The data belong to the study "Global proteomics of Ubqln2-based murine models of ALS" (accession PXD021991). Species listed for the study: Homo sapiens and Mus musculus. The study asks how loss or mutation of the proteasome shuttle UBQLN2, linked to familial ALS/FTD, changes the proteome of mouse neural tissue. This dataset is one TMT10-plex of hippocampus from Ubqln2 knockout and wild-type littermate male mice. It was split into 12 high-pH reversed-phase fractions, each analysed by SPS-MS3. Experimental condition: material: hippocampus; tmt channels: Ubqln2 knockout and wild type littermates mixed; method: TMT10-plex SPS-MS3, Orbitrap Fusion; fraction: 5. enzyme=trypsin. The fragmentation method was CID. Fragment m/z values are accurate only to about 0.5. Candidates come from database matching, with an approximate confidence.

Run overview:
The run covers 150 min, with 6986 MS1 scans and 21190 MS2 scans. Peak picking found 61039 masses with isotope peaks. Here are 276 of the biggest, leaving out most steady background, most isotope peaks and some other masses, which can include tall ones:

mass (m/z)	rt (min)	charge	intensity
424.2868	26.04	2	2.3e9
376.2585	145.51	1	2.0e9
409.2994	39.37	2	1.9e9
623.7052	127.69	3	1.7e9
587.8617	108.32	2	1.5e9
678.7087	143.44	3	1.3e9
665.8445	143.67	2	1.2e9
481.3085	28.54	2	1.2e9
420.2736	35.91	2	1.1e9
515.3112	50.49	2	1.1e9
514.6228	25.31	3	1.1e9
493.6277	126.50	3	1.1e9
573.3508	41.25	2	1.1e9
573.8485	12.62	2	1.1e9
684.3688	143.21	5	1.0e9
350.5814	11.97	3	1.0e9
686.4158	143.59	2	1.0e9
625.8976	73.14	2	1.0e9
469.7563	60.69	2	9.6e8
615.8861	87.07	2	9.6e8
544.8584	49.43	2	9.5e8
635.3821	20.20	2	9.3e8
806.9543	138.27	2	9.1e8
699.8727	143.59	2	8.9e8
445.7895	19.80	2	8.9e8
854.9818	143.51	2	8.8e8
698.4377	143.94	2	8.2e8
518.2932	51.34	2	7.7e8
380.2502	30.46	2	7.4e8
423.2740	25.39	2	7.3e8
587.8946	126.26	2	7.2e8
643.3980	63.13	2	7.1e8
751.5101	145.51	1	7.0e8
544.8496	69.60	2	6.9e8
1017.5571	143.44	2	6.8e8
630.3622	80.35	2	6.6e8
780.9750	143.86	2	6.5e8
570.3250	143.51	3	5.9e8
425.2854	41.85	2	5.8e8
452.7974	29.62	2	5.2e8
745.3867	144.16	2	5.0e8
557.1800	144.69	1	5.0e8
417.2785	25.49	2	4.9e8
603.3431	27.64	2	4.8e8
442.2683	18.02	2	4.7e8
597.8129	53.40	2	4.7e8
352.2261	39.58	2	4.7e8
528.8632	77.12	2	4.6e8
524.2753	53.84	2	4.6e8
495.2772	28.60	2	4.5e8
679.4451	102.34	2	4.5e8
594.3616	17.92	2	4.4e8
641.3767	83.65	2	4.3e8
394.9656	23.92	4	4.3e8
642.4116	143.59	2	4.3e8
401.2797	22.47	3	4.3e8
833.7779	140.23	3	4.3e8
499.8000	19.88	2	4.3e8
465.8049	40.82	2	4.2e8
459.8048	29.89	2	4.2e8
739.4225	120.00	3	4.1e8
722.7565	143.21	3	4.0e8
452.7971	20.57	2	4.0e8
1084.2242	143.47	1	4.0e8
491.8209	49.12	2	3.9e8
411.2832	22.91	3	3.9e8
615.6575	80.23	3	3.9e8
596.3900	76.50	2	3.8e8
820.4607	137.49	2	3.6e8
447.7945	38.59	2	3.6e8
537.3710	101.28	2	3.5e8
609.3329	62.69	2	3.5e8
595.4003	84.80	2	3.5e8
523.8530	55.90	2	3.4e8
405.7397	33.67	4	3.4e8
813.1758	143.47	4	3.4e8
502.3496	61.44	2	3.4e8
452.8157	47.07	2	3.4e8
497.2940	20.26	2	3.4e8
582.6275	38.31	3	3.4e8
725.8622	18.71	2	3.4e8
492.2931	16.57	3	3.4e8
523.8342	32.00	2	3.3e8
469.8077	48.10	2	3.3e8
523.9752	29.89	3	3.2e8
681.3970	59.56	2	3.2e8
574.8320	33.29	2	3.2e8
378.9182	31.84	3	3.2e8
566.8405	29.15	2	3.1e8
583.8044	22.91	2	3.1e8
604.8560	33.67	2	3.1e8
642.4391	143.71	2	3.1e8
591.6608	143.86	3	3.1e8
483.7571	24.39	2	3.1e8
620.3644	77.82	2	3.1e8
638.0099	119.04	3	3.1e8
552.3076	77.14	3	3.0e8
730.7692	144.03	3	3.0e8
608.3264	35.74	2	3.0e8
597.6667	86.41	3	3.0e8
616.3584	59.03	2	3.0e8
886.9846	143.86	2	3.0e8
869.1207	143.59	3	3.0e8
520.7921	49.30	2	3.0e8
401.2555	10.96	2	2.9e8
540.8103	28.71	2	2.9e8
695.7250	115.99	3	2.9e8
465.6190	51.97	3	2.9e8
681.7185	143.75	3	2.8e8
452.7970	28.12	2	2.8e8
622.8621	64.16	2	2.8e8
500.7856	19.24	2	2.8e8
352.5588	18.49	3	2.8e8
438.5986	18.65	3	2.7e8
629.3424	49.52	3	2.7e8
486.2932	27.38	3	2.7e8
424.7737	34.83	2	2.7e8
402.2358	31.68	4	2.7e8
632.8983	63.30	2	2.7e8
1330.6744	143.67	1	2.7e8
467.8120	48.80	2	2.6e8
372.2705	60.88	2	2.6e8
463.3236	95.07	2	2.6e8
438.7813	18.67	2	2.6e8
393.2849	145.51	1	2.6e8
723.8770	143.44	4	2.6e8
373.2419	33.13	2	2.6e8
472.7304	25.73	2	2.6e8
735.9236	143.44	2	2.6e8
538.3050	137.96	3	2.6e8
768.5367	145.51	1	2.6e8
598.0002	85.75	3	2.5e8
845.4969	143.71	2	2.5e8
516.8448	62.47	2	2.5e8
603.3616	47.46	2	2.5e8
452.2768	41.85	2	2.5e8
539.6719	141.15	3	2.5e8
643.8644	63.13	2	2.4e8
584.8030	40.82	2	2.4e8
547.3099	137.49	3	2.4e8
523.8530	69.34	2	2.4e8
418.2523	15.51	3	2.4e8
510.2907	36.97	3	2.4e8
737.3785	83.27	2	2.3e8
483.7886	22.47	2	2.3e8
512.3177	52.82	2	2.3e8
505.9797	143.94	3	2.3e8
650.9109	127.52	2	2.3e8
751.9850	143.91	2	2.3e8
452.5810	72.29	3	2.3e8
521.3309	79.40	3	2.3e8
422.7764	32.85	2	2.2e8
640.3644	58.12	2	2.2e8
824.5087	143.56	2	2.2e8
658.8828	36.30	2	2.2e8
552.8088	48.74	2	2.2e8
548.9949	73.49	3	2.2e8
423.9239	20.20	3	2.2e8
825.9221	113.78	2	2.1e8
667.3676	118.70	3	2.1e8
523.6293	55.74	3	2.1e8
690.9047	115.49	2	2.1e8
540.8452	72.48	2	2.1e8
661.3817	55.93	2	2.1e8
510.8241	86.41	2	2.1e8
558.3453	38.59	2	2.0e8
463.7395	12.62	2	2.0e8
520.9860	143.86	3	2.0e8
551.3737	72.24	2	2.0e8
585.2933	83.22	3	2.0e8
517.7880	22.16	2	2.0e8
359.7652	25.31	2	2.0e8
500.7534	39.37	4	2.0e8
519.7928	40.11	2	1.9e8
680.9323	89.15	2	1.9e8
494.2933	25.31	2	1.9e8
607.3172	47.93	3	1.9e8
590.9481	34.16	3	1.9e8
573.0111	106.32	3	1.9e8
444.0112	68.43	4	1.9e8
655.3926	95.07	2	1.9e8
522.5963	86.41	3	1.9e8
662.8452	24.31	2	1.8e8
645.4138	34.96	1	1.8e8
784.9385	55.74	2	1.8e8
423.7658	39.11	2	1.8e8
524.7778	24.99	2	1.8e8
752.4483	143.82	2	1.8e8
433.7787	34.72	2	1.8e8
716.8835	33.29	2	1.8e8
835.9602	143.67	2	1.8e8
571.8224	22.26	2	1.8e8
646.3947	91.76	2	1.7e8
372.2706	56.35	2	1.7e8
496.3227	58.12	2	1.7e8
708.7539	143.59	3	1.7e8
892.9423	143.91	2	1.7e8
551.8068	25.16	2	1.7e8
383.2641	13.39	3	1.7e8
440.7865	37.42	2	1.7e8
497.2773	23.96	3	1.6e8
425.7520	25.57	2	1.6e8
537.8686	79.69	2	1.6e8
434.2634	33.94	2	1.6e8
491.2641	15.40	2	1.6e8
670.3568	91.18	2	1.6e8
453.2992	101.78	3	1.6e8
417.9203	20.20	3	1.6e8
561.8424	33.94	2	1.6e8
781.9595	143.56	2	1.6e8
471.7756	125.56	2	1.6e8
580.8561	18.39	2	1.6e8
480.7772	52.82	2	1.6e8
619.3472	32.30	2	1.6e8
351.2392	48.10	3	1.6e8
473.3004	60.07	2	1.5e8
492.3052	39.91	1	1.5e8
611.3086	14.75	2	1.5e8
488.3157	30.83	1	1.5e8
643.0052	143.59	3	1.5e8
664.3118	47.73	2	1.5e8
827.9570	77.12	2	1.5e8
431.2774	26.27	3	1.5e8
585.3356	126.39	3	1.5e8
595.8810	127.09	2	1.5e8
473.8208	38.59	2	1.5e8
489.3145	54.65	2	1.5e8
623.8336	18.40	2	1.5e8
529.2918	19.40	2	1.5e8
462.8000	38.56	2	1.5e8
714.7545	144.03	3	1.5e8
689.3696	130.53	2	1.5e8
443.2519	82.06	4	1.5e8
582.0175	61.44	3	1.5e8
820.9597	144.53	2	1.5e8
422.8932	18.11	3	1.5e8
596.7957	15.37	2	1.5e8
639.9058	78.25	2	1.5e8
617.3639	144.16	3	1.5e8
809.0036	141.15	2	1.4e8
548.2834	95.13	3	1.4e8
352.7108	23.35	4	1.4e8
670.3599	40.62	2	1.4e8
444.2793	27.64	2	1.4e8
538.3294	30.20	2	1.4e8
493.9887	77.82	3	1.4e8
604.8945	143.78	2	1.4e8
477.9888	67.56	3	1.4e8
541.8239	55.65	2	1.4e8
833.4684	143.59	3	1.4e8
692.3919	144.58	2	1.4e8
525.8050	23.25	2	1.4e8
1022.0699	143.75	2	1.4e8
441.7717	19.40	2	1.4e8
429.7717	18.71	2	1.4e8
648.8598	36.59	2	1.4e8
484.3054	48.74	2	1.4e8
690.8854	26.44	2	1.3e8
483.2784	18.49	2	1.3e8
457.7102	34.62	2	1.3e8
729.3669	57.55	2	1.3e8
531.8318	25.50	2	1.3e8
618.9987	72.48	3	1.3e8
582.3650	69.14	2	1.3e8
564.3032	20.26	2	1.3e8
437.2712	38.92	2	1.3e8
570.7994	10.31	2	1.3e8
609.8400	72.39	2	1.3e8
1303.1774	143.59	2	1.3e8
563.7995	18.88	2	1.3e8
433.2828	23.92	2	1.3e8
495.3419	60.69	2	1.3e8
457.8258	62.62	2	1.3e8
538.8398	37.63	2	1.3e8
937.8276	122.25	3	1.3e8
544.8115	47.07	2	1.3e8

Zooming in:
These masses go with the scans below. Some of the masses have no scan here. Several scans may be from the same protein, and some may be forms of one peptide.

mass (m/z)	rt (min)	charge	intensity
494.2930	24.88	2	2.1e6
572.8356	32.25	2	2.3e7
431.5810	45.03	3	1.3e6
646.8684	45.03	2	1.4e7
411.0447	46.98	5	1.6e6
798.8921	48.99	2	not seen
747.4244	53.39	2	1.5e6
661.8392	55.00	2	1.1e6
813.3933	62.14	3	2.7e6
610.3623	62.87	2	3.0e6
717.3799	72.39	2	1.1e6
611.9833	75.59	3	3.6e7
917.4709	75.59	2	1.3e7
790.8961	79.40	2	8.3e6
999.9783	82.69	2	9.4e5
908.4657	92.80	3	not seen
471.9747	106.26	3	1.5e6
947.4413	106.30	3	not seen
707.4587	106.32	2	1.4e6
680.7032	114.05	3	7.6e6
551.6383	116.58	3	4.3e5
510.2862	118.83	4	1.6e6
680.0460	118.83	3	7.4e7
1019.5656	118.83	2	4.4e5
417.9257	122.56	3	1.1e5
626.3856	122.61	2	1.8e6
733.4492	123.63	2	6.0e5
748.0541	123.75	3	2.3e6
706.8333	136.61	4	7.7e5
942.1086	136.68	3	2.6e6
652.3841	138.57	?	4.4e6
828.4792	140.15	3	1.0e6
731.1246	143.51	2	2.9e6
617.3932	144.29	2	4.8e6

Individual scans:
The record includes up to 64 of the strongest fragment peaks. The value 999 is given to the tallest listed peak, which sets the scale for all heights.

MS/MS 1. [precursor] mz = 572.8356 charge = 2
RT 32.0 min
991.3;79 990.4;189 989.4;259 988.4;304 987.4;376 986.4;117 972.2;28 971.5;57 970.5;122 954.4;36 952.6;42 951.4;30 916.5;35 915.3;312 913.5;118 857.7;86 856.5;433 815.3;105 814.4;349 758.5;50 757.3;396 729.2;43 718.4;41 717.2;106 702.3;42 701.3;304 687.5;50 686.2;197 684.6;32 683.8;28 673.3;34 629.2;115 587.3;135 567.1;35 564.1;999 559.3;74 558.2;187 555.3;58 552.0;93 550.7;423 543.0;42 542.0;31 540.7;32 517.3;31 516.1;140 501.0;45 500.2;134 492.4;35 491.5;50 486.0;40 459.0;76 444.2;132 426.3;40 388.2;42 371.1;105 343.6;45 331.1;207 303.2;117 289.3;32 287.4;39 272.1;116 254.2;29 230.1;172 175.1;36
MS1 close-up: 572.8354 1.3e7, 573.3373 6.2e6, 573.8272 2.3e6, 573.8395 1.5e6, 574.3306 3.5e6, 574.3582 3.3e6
Ion assignments:
m/z 564.1: precursor-H2O^2+
m/z 856.5: b7
m/z 757.3: b6
m/z 814.4: y9
m/z 701.3: y8
m/z 331.1: b1
m/z 686.2: b5
m/z 558.2: b3
m/z 230.1: y5^2+
m/z 516.1: y6
m/z 587.3: y7
m/z 444.2: b2
m/z 970.5: b9
m/z 913.5: b8
m/z 303.2: a1
m/z 629.2: b4
m/z 815.3: y9 isotope
m/z 371.1: y4-NH3
m/z 857.7: b7 isotope
m/z 559.3: b3 isotope
m/z 971.5: b9 isotope
m/z 758.5: b6 isotope
m/z 388.2: y4
m/z 702.3: y8 isotope
m/z 426.3: b2-H2O
m/z 175.1: y1
Peptide call: [+229.1629]-TLNAGAVGGR - 0.99

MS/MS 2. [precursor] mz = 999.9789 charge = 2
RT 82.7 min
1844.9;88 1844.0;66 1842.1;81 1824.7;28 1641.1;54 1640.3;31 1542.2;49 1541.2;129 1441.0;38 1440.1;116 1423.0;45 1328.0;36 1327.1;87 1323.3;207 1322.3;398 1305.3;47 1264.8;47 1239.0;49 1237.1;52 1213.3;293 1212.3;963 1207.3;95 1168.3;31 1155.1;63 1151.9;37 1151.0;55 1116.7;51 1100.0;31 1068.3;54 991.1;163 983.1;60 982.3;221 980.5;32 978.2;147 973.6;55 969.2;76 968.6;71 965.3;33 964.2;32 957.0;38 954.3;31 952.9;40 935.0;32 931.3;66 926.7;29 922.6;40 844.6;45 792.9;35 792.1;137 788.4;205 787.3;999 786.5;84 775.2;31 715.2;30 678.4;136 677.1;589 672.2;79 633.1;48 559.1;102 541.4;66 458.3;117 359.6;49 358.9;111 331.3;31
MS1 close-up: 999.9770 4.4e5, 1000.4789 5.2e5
Ion assignments:
m/z 787.3: b5
m/z 1212.3: y11
m/z 677.1: y6
m/z 1322.3: b10
m/z 1213.3: y11 isotope
m/z 1323.3: b10 isotope
m/z 788.4: b5 isotope
m/z 991.1: precursor-H2O^2+
m/z 792.1: y7
m/z 1541.2: y14
m/z 458.3: b2
m/z 1440.1: y13
m/z 358.9: b1
m/z 559.1: b3
m/z 1207.3: b9
m/z 1327.1: y12
m/z 672.2: b4
m/z 931.3: b7
m/z 1155.1: y10
m/z 1068.3: y9
m/z 1542.2: y14 isotope
m/z 1441.0: y13 isotope
m/z 1328.0: y12 isotope
m/z 792.9: y7 isotope
m/z 775.2: y7-NH3
m/z 1824.7: b15
Peptide call: [+229.1629]-EVTLDGSFEDTGNTER - 0.99

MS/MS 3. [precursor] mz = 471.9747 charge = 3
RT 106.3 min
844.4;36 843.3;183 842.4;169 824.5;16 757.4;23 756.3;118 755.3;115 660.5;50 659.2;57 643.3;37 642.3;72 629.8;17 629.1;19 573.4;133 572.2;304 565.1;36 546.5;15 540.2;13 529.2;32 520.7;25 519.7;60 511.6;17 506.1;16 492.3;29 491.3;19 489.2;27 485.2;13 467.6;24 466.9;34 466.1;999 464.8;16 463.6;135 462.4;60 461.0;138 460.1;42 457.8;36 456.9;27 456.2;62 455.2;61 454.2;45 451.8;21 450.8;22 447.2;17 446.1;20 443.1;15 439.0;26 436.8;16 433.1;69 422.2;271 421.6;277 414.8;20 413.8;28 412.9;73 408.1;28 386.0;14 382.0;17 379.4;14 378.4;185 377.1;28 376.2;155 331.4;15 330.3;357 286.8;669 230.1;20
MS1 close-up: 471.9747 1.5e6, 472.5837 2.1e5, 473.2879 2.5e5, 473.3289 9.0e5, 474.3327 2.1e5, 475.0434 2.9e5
Ion assignments:
m/z 466.1: precursor-H2O^3+
m/z 286.8: y3^2+
m/z 330.3: y4^2+
m/z 572.2: y3
m/z 421.6: b6^2+
m/z 378.4: b5^2+
m/z 842.4: b6
m/z 376.2: y1
m/z 573.4: y3 isotope
m/z 755.3: b5
m/z 642.3: b4
m/z 519.7: b8^2+
m/z 659.2: y4
m/z 643.3: b4 isotope
m/z 529.2: b3
m/z 377.1: y1 isotope
Peptide call: [+229.1629]-TTPLLSPVK[+229.1629] - 0.99

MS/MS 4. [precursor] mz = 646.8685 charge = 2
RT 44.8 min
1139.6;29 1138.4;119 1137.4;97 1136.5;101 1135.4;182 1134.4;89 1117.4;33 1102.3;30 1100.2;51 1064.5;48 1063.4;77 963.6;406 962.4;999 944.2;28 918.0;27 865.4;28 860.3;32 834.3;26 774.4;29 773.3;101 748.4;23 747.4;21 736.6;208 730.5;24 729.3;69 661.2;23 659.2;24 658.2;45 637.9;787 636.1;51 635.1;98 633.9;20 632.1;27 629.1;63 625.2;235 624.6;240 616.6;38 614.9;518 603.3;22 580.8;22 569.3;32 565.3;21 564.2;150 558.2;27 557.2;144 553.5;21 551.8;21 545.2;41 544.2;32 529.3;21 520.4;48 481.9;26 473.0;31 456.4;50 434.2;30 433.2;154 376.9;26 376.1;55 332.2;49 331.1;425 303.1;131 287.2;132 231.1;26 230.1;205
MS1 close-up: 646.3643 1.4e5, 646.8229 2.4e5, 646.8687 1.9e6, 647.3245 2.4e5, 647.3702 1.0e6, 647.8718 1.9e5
Ion assignments:
m/z 962.4: y7
m/z 637.9: precursor-H2O^2+
m/z 331.1: b1
m/z 963.6: y7 isotope
m/z 433.2: y2
m/z 564.2: y3
m/z 557.2: b3
m/z 303.1: a1
m/z 635.1: y4
m/z 729.3: b5
m/z 376.1: y1
m/z 636.1: y4 isotope
m/z 658.2: b4
m/z 860.3: b6
m/z 434.2: y2 isotope
m/z 865.4: y6
m/z 558.2: b3 isotope
m/z 659.2: b4 isotope
m/z 730.5: b5 isotope
m/z 529.3: a3
m/z 565.3: y3 isotope
Peptide call: [+229.1629]-TPETAMGK[+229.1629] - 0.99

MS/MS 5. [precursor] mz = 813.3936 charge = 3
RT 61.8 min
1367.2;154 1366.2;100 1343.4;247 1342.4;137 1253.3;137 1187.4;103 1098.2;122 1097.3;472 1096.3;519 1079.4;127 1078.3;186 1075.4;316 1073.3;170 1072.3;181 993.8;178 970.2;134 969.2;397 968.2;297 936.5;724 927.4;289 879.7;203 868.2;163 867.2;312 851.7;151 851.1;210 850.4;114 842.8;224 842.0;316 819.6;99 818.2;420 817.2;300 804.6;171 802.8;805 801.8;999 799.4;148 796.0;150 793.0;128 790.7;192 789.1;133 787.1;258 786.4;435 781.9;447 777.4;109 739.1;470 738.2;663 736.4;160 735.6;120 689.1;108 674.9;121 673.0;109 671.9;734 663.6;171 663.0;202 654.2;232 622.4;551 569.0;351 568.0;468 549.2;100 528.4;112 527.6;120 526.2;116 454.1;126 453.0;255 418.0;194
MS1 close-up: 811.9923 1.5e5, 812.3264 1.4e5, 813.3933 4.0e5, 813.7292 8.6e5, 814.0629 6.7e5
Ion assignments:
m/z 671.9: b12^2+
m/z 738.2: y6
m/z 622.4: b11^2+
m/z 1096.3: y9
m/z 568.0: y4
m/z 786.4: b14^2+
m/z 1075.4: b19^2+
m/z 867.2: y7
m/z 817.2: b6
m/z 968.2: y8
m/z 453.0: y3
m/z 851.1: b15^2+
m/z 879.7: b16^2+
m/z 418.0: b2
m/z 1078.3: y9-H2O
m/z 1072.3: b9
m/z 993.8: b18^2+
m/z 868.2: y7 isotope
m/z 1342.4: b12
m/z 1079.4: y9-H2O isotope
m/z 735.6: b13^2+
m/z 777.4: b14-H2O^2+
m/z 689.1: b5
Peptide call: [+229.1629]-STPSSQPSANGVQTEGLDYDR - 0.99

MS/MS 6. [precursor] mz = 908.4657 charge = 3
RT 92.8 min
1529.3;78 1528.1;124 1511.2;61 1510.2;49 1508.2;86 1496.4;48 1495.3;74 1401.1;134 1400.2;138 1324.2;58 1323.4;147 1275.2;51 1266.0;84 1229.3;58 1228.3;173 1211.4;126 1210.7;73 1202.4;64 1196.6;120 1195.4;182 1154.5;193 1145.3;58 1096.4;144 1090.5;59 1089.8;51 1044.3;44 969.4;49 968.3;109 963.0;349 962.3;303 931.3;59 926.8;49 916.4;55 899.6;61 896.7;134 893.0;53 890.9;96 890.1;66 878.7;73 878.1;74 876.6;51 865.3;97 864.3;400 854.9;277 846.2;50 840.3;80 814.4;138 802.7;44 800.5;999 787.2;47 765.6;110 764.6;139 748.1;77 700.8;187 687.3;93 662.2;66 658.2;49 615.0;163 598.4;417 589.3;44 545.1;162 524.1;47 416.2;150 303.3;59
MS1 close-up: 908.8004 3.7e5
Ion assignments:
m/z 800.5: b5
m/z 598.4: b9^2+
m/z 962.3: y17^2+
m/z 1154.5: b19^2+
m/z 700.8: y12^2+
m/z 1195.4: b9
m/z 1228.3: y10
m/z 615.0: y10^2+
m/z 545.1: y4
m/z 416.2: y3
m/z 1323.4: b10
m/z 1096.4: b8
m/z 764.6: y13^2+
m/z 814.4: y14^2+
m/z 1211.4: y10-NH3 or b20^2+
m/z 1196.6: b9 isotope
m/z 968.3: b7
m/z 687.3: b4
m/z 1266.0: b21-H2O^2+
m/z 840.3: b14^2+
m/z 748.1: b12^2+
m/z 878.1: y15^2+
m/z 1324.2: b10 isotope
m/z 1229.3: y10 isotope
m/z 916.4: y7
m/z 1275.2: b21^2+
m/z 1089.8: b18^2+
m/z 969.4: b7 isotope
m/z 658.2: y5
m/z 787.2: y6
m/z 1044.3: y8
Peptide call: [+229.1629]-QNSQLPAQVQN[+0.9840]GPSQEELEIQR - 0.95

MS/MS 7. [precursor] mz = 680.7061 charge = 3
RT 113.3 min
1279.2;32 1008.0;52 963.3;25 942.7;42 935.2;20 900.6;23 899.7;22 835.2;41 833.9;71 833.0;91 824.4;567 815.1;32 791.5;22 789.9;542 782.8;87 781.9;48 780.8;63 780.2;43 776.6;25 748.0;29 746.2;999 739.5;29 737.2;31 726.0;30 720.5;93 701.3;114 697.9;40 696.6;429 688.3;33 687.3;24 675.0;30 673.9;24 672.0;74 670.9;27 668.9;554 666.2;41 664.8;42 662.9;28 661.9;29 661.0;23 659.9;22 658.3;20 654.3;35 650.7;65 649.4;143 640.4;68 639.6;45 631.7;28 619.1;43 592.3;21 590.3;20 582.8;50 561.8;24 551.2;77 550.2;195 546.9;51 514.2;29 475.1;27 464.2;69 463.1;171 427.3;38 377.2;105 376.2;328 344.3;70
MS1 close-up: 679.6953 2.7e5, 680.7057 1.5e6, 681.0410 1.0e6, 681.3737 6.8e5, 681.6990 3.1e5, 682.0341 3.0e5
Ion assignments:
m/z 746.2: b12^2+
m/z 789.9: b13^2+
m/z 696.6: b11^2+
m/z 376.2: y1
m/z 550.2: y3
m/z 463.1: y2
m/z 649.4: y4
m/z 377.2: y1 isotope
m/z 833.0: b14^2+
m/z 551.2: y3 isotope
m/z 464.2: y2 isotope
m/z 688.3: b5
m/z 963.3: b7
Peptide call: [+229.1629]-VNSSAFQEADIVSSK[+229.1629] - 0.90

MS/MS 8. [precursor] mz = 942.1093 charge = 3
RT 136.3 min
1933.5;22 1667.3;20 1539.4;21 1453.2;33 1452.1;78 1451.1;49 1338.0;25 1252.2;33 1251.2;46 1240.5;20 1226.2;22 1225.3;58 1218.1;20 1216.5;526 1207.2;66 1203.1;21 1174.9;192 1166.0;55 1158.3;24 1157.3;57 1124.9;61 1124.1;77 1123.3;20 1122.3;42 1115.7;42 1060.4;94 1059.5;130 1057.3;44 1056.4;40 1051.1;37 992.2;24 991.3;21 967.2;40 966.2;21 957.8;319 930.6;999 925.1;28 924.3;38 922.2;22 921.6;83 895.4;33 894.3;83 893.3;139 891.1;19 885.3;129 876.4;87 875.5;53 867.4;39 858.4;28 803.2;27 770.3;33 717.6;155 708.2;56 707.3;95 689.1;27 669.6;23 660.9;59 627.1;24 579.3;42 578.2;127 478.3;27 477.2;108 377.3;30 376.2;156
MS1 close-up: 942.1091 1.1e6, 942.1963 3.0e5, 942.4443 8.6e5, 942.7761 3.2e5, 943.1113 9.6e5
Ion assignments:
m/z 1216.5: b19-H2O^2+ or b19-NH3^2+
m/z 957.8: b15-H2O^2+
m/z 1174.9: b18^2+
m/z 376.2: y1
m/z 717.6: b11-H2O^2+ or b11-NH3^2+
m/z 893.3: y5
m/z 1059.5: b16^2+
m/z 885.3: b14^2+
m/z 578.2: y3
m/z 477.2: y2
m/z 707.3: y4
m/z 894.3: y5 isotope
m/z 1157.3: y7
m/z 708.2: y4 isotope
m/z 875.5: y5-H2O
m/z 1122.3: b8
m/z 1056.4: y6
m/z 377.3: y1 isotope
m/z 478.3: y2 isotope
m/z 803.2: b5
m/z 1158.3: y7 isotope
m/z 669.6: b10^2+
m/z 966.2: b15^2+
m/z 991.3: b7
m/z 1123.3: b8 isotope
Peptide call: [+229.1629]-EEEGESTMESLSETYWETTK[+229.1629] - 0.99

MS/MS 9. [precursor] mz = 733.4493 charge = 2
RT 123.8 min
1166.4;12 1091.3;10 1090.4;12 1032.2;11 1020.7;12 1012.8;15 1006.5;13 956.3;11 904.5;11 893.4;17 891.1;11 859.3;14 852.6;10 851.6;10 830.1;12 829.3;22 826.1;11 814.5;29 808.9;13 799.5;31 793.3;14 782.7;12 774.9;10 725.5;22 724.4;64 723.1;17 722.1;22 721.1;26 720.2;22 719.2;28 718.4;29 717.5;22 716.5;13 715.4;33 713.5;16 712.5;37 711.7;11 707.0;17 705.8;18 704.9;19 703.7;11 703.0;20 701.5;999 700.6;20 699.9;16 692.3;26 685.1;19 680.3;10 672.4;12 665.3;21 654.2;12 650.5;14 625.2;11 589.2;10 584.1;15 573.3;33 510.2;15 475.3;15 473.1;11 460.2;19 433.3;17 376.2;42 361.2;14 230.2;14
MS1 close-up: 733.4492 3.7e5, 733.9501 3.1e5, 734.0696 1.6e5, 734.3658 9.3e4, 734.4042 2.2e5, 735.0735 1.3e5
Ion assignments:
m/z 724.4: precursor-H2O^2+
m/z 376.2: y1
m/z 573.3: b3
m/z 718.4: y4-NH3
m/z 717.5: y4-H2O
Peptide call: [+229.1629]-MVIGTM[+15.9949]LVK[+229.1629] - 0.90

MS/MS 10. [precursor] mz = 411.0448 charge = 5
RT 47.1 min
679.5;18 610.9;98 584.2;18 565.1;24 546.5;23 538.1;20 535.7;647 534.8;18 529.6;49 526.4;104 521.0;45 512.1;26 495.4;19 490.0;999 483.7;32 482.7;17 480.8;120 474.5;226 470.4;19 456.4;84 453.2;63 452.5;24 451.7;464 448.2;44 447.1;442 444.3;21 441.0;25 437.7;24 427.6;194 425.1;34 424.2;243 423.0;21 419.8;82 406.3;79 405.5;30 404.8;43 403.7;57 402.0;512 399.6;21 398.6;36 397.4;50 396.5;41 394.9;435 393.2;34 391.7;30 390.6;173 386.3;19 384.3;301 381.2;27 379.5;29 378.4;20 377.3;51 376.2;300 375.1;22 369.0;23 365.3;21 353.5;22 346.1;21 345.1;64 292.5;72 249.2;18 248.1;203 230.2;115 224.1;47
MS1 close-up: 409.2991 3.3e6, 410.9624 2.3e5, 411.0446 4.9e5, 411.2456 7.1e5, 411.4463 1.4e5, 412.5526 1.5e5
Ion assignments: none made
Peptide call: unidentified

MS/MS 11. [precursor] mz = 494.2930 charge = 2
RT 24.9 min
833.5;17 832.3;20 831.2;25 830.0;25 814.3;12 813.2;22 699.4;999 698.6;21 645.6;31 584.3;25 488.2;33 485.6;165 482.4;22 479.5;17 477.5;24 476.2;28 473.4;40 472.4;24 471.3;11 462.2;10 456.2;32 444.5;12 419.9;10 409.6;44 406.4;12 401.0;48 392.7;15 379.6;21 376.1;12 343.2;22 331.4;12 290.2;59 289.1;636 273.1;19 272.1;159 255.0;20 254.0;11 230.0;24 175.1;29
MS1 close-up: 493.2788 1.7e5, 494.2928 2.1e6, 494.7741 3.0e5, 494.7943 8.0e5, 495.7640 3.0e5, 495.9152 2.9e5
Ion assignments: none made
Peptide call: no reliable match

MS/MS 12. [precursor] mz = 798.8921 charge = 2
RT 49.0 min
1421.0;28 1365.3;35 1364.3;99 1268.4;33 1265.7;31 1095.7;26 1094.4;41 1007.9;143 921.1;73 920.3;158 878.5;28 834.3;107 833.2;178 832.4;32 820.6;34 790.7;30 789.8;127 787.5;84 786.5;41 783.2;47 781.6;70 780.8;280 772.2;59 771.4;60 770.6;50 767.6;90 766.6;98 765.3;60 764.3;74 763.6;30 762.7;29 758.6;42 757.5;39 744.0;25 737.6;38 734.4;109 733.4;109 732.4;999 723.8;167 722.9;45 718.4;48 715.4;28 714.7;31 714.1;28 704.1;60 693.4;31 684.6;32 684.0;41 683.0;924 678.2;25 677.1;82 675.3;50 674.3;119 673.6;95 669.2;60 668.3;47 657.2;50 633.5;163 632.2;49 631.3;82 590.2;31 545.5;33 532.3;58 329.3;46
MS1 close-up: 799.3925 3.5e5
Ion assignments:
m/z 833.2: b6
m/z 920.3: y10 or b7
m/z 789.8: precursor-H2O^2+
m/z 734.4: b5
m/z 834.3: b6 isotope
m/z 1364.3: b12
m/z 677.1: y7 or b4
m/z 764.3: y8
m/z 329.3: b1
m/z 1094.4: b9
m/z 1365.3: b12 isotope
m/z 1268.4: y13
Peptide call: [+229.1629]-VNM[+15.9949]SGVSSSNGVVD - 0.90

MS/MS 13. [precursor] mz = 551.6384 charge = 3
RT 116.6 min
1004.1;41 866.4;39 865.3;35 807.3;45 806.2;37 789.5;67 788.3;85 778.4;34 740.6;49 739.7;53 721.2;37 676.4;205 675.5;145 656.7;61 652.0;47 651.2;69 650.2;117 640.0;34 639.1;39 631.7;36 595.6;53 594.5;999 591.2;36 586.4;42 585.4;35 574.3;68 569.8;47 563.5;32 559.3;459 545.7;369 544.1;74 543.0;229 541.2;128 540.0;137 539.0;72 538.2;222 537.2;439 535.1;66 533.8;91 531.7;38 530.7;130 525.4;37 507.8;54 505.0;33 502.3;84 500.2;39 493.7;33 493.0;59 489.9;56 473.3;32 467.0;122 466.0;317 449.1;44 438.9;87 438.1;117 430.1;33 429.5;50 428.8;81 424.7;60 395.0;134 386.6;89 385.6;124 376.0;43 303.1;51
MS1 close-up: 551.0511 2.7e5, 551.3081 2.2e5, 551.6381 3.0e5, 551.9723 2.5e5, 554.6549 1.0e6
Ion assignments:
m/z 594.5: b9^2+
m/z 559.3: b8^2+
m/z 537.2: y4
m/z 545.7: precursor-H2O^3+
m/z 466.0: y3
m/z 540.0: y9^2+
m/z 467.0: y3 isotope
m/z 438.1: b6^2+
m/z 650.2: y5
m/z 788.3: b5
m/z 502.3: b7^2+
m/z 574.3: b3
m/z 303.1: y2
m/z 865.3: y7
m/z 778.4: y6
Peptide call: [+229.1629]-C[+57.0215]LATLSQIAYQR - 0.99

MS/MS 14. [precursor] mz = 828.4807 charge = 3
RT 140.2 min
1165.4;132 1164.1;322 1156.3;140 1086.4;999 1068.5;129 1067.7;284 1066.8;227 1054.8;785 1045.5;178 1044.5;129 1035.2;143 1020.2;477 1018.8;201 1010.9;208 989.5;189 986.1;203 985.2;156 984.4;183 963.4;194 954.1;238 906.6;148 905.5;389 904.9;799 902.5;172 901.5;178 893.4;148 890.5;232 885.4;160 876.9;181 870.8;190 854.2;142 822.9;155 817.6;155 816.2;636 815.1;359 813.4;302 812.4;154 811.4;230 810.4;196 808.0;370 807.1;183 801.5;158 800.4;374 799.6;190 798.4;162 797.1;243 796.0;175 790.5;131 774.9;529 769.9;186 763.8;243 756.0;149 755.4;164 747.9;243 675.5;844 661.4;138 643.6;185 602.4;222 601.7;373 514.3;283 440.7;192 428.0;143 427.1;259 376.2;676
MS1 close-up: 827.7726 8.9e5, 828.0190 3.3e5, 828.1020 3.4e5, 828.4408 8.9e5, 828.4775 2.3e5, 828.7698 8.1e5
Ion assignments:
m/z 675.5: y4
m/z 904.9: b12^2+
m/z 1054.8: b15^2+
m/z 376.2: y1
m/z 514.3: b3
m/z 747.9: y9^2+
m/z 890.5: b6
m/z 989.5: b7
m/z 1035.2: y14^2+
m/z 661.4: b4
Peptide call: [+229.1629]-NAVFTQVYEGLK[+229.1629]PSDK[+229.1629] - 0.90

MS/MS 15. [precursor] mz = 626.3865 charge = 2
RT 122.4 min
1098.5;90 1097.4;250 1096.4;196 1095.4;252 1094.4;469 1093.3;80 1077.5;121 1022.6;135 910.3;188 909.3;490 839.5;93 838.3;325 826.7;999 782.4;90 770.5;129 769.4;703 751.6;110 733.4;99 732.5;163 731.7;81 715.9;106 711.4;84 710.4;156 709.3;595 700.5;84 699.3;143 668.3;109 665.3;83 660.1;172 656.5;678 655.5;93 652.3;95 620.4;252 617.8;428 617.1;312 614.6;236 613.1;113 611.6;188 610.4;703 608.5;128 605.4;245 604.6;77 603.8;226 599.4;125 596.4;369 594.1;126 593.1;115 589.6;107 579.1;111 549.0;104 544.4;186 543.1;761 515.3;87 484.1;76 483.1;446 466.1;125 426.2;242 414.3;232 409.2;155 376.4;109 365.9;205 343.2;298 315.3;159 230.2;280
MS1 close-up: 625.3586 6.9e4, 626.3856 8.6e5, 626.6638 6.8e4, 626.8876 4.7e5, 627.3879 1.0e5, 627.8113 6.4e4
Ion assignments:
m/z 543.1: b3
m/z 769.4: b5
m/z 656.5: b4
m/z 709.3: y7
m/z 909.3: y9
m/z 483.1: y5
m/z 596.4: y6
m/z 838.3: y8
m/z 617.1: precursor-H2O^2+
m/z 343.2: b1
m/z 426.2: y4
m/z 414.3: b2
m/z 910.3: y9 isotope
m/z 315.3: a1
m/z 710.4: y7 isotope
m/z 409.2: y4-NH3
m/z 770.5: b5 isotope
m/z 1077.5: b9
m/z 515.3: a3
m/z 484.1: y5 isotope
Peptide call: [+229.1629]-LAELLGPPGR - 0.99

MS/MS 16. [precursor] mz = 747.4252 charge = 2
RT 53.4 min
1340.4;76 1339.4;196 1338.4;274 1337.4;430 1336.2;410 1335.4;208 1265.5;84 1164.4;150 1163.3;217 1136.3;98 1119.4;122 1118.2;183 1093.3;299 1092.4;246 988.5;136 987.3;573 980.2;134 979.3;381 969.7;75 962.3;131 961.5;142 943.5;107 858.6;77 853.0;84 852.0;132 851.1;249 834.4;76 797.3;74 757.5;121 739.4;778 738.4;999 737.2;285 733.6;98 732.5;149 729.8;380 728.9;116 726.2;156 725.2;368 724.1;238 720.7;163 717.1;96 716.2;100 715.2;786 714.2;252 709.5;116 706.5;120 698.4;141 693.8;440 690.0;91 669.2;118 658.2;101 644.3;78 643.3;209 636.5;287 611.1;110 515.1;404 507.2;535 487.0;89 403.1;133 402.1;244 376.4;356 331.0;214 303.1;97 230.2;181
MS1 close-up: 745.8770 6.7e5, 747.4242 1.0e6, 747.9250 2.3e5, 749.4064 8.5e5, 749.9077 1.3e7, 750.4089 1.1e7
Ion assignments:
m/z 738.4: precursor-H2O^2+
m/z 987.3: b7
m/z 507.2: y2
m/z 515.1: b3
m/z 979.3: y6
m/z 737.2: y4
m/z 851.1: y5
m/z 1092.4: y7
m/z 402.1: b2
m/z 1163.3: y8
m/z 331.0: b1
m/z 643.3: b4
m/z 1164.4: y8 isotope
m/z 988.5: b7 isotope
m/z 980.2: y6 isotope
m/z 852.0: y5 isotope
m/z 303.1: a1
m/z 487.0: a3
m/z 644.3: b4 isotope
m/z 858.6: b6
m/z 834.4: y5-NH3
Peptide call: [+229.1629]-TAIQNTEMK[+229.1629] - 0.99

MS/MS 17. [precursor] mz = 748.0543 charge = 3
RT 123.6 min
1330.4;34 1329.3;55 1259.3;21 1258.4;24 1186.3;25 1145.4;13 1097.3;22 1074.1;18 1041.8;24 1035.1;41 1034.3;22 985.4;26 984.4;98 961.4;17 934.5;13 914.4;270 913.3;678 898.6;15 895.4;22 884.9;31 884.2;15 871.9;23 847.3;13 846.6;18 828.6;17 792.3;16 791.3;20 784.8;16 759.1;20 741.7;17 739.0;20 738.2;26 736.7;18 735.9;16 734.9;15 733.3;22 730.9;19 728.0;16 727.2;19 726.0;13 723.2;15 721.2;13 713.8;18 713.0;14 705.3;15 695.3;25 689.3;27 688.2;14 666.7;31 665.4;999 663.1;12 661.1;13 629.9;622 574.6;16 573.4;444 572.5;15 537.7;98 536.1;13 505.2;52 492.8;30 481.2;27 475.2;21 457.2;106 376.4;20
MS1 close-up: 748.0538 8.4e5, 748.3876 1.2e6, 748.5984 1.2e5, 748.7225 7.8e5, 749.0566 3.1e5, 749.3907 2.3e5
Ion assignments:
m/z 665.4: b12^2+
m/z 913.3: y10
m/z 629.9: b11^2+
m/z 573.4: b10^2+
m/z 914.4: y10 isotope
m/z 457.2: y10^2+ or y5-H2O
m/z 984.4: y11
m/z 537.7: b9^2+
m/z 492.8: y11^2+
m/z 985.4: y11 isotope
m/z 1258.4: b11
m/z 895.4: y10-H2O
m/z 733.3: b14-H2O^2+
m/z 1034.3: b21^2+
m/z 1097.3: y12
m/z 475.2: y5
m/z 1259.3: b11 isotope
Peptide call: [+229.1629]-GSGDVC[+57.0215]GVLALAPGANVGDGAR - 0.90

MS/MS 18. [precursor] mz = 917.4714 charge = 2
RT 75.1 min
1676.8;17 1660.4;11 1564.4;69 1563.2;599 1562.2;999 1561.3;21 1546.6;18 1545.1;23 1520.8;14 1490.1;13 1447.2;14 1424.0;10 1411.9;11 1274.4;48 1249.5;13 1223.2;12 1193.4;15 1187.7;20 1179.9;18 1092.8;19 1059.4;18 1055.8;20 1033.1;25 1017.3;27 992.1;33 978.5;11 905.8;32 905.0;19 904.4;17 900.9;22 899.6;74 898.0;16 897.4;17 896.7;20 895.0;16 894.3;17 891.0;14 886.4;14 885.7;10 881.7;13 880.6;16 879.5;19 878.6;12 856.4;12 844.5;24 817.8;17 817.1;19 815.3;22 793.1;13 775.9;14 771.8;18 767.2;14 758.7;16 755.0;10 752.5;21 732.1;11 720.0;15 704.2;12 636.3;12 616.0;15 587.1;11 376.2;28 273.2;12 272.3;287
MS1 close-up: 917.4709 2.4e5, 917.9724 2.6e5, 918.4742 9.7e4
Ion assignments:
m/z 272.3: y2
m/z 1017.3: y10
Peptide call: [+229.1629]-VNMSGVSSSNGVVDPR - 0.90

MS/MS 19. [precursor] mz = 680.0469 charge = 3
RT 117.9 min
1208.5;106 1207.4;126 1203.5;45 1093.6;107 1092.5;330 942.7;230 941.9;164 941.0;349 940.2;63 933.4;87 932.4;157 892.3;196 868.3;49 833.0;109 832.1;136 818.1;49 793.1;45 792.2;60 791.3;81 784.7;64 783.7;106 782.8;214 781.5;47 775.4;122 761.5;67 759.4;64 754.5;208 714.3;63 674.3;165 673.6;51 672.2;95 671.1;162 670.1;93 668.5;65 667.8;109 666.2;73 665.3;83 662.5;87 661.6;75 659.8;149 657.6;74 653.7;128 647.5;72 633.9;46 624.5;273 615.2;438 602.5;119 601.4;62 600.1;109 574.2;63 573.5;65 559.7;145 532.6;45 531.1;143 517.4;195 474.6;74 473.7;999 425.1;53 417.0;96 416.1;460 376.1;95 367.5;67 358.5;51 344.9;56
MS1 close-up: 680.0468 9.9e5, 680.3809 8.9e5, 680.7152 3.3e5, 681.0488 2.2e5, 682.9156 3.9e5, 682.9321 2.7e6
Ion assignments:
m/z 473.7: b4^2+
m/z 416.1: b3^2+
m/z 615.2: b7-H2O^2+
m/z 1092.5: y10
m/z 624.5: b7^2+
m/z 782.8: b10^2+
m/z 754.5: b9^2+
m/z 892.3: y8
m/z 517.4: b5^2+
m/z 932.4: b13^2+
m/z 531.1: y5
m/z 1207.4: y11
m/z 1093.6: y10 isotope
m/z 1208.5: y11 isotope
m/z 791.3: y7
m/z 661.6: y12^2+
Peptide call: [+229.1629]-K[+229.1629]EDDSLTIFGVAER - 0.99

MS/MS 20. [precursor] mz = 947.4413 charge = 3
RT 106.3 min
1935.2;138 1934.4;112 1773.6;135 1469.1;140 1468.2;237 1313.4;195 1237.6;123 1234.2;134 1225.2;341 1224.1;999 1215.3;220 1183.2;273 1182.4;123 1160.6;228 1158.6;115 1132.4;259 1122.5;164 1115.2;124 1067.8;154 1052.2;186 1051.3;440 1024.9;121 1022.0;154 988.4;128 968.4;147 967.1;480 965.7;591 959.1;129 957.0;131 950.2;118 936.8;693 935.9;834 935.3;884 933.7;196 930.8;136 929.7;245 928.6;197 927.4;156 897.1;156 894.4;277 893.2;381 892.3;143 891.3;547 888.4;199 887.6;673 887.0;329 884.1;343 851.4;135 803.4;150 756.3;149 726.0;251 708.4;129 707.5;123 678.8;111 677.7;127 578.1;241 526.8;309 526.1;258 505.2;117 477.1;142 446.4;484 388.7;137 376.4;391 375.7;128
Against scan 8, the neutral mass is about 16.00 Da heavier. Recurring here: scan 8's b5, y1, y2, y3 and y5. Moved by the same mass, divided by the ion's charge: that scan's b10^2+ to 677.7, b16^2+ to 1067.8, b18^2+ to 1182.4.
Ion assignments:
m/z 1224.1: b19-H2O^2+
m/z 376.4: y1
m/z 893.2: y5
m/z 894.4: y5 isotope
m/z 1132.4: b17^2+
m/z 578.1: y3
m/z 1067.8: b16^2+
m/z 803.4: b5
m/z 477.1: y2
m/z 677.7: b10^2+
m/z 1182.4: b18^2+
Peptide call: [+229.1629]-EEEGESTM[+15.9949]ESLSETYWETTK[+229.1629] - 0.90

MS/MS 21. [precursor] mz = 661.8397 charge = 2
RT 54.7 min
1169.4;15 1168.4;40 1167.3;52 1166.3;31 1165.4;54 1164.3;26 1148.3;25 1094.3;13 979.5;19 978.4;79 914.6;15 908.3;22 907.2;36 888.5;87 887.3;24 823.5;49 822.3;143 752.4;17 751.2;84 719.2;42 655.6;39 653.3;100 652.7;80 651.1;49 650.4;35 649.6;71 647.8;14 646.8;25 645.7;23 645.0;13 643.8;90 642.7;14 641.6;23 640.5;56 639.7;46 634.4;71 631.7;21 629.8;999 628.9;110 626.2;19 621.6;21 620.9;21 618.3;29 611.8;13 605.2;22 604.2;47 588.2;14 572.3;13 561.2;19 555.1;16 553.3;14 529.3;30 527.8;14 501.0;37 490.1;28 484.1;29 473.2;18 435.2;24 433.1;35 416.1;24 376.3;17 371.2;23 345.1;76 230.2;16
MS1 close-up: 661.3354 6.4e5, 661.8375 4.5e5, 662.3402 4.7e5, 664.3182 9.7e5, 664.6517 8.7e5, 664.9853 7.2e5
Ion assignments:
m/z 822.3: b6
m/z 751.2: b5
m/z 652.7: precursor-H2O^2+
m/z 978.4: y9
m/z 345.1: b1
m/z 604.2: b4
m/z 719.2: y6
m/z 501.0: y4
m/z 907.2: y8
m/z 484.1: y4-NH3
m/z 1148.3: b9
m/z 416.1: b2
m/z 908.3: y8 isotope
m/z 605.2: b4 isotope
m/z 979.5: y9 isotope
m/z 752.4: b5 isotope
Peptide call: [+229.1629]-DAGMFAPTQR - 0.99

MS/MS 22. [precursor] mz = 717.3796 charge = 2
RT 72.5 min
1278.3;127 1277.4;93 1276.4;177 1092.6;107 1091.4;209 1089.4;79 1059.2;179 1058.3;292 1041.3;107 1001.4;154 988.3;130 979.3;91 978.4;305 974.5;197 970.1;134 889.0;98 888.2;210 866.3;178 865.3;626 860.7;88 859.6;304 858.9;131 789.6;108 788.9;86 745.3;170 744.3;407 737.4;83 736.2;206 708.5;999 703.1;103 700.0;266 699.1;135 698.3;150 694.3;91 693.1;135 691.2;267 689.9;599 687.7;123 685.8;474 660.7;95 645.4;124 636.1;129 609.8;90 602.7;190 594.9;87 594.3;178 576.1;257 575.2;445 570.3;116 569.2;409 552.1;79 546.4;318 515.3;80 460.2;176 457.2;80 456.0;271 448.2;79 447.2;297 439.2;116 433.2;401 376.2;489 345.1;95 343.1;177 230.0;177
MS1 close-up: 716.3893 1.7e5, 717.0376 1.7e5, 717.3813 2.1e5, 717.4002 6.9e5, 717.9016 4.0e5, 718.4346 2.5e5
Ion assignments:
m/z 708.5: precursor-H2O^2+
m/z 865.3: y5
m/z 376.2: y1
m/z 569.2: b5
m/z 433.2: y5^2+
m/z 546.4: y7^2+
m/z 978.4: y6
m/z 447.2: y2
m/z 1058.3: b9
m/z 456.0: b4
m/z 1091.4: y7
m/z 736.2: y4
m/z 602.7: y8^2+
m/z 1059.2: b9 isotope
m/z 866.3: y5 isotope
m/z 230.0: b2
m/z 343.1: b3
m/z 698.3: b6
m/z 570.3: b5 isotope
m/z 1041.3: b9-NH3
m/z 979.3: y6 isotope
m/z 457.2: b4 isotope
m/z 448.2: y2 isotope
m/z 552.1: b5-NH3
Peptide call: DNILIEC[+57.0215]EAK[+229.1629] - 0.99

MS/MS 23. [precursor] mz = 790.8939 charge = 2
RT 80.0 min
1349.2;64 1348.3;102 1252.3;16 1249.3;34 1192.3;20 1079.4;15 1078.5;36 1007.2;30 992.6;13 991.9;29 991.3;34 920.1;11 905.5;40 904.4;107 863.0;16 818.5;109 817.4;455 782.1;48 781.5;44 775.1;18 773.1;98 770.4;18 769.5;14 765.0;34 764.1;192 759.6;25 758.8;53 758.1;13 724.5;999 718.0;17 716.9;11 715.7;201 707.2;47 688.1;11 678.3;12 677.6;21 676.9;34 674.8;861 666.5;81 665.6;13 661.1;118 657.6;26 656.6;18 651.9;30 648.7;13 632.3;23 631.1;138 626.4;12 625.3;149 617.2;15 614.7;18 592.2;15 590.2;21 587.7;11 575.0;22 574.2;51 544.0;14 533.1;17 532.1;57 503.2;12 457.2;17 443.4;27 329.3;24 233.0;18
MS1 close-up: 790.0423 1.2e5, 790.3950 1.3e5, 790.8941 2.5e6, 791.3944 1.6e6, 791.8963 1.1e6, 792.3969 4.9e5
Relative to scan 12, the neutral mass is about 16.00 Da lighter. Shared peaks include scan 12's y8. Shifted by that mass: that scan's b6 to 817.4, b9 to 1078.5, b12 to 1348.3.
Ion assignments:
m/z 817.4: b6
m/z 764.1: y8
m/z 661.1: b4
m/z 818.5: b6 isotope
m/z 904.4: b7
m/z 1348.3: b12
m/z 1349.2: b12 isotope
m/z 574.2: b3
m/z 905.5: b7 isotope
m/z 1078.5: b9
m/z 765.0: y8 isotope
m/z 991.3: b8
m/z 1249.3: b11
m/z 1007.2: y11
m/z 575.0: b3 isotope
m/z 590.2: y6
m/z 1192.3: b10
m/z 1079.4: b9 isotope
Peptide call: [+229.1629]-VNMSGVSSSNGVVD - 0.99

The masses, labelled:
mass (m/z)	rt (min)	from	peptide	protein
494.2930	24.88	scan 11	unknown	-
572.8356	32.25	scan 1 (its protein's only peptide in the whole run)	[+229.1629]-TLNAGAVGGR	Shisa6 (rests on one peptide)
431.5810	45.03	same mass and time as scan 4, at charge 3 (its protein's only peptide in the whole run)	[+229.1629]-TPETAMGK[+229.1629]	Slc1a4 (rests on one peptide)
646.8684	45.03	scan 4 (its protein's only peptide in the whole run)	[+229.1629]-TPETAMGK[+229.1629]	Slc1a4 (rests on one peptide)
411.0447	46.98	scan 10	unknown	-
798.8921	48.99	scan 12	[+229.1629]-VNM[+15.9949]SGVSSSNGVVD	Ube2v1
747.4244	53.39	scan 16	[+229.1629]-TAIQNTEMK[+229.1629]	Utrn
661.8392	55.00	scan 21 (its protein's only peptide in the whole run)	[+229.1629]-DAGMFAPTQR	Pcyt1a (rests on one peptide)
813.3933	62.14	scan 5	[+229.1629]-STPSSQPSANGVQTEGLDYDR	Enah
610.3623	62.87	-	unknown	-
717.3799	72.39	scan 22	DNILIEC[+57.0215]EAK[+229.1629]	Nfasc
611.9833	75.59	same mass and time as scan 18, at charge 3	[+229.1629]-VNMSGVSSSNGVVDPR	Ube2v1
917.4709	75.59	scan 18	[+229.1629]-VNMSGVSSSNGVVDPR	Ube2v1
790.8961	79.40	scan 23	[+229.1629]-VNMSGVSSSNGVVD	Ube2v1
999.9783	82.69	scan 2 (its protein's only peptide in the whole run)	[+229.1629]-EVTLDGSFEDTGNTER	Aftph (rests on one peptide)
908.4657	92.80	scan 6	[+229.1629]-QNSQLPAQVQN[+0.9840]GPSQEELEIQR	Enah
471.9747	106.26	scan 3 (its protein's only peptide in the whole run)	[+229.1629]-TTPLLSPVK[+229.1629]	Ankle2 (rests on one peptide)
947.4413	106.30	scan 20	[+229.1629]-EEEGESTM[+15.9949]ESLSETYWETTK[+229.1629]	Tpp2
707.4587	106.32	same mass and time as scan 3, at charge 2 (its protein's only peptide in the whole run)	[+229.1629]-TTPLLSPVK[+229.1629]	Ankle2 (rests on one peptide)
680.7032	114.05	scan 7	[+229.1629]-VNSSAFQEADIVSSK[+229.1629]	Pcdh10
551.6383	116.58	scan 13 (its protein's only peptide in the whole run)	[+229.1629]-C[+57.0215]LATLSQIAYQR	Cald1 (rests on one peptide)
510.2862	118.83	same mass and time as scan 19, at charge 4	[+229.1629]-K[+229.1629]EDDSLTIFGVAER	Nfasc
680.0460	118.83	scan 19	[+229.1629]-K[+229.1629]EDDSLTIFGVAER	Nfasc
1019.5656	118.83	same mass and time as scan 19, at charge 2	[+229.1629]-K[+229.1629]EDDSLTIFGVAER	Nfasc
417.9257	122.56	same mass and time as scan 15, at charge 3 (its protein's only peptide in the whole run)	[+229.1629]-LAELLGPPGR	Cmpk2 (rests on one peptide)
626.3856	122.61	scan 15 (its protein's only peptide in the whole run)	[+229.1629]-LAELLGPPGR	Cmpk2 (rests on one peptide)
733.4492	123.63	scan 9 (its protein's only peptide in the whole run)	[+229.1629]-MVIGTM[+15.9949]LVK[+229.1629]	Ap3b2 (rests on one peptide)
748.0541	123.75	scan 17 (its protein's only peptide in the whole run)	[+229.1629]-GSGDVC[+57.0215]GVLALAPGANVGDGAR	Nat14 (rests on one peptide)
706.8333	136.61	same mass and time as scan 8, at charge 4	[+229.1629]-EEEGESTMESLSETYWETTK[+229.1629]	Tpp2
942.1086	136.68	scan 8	[+229.1629]-EEEGESTMESLSETYWETTK[+229.1629]	Tpp2
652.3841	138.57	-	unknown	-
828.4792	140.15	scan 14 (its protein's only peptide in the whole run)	[+229.1629]-NAVFTQVYEGLK[+229.1629]PSDK[+229.1629]	Hectd3 (rests on one peptide)
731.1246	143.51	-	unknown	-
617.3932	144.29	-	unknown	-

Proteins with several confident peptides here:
- Scans 5 and 6: 2 peptides of Protein enabled homolog (Enah, Q03173). These scans cover residues 142-163 and 748-768 of its 802 residues.
- Scans 12, 18 and 23: 2 peptides of Ubiquitin-conjugating enzyme E2 variant 1 (Ube2v1, Q9CZY3). These scans cover residues 88-103 of its 147 residues.
- Scans 19 and 22: 2 peptides of Neurofascin (Nfasc, Q810U3). These scans cover residues 57-66 and 572-585 of its 1240 residues.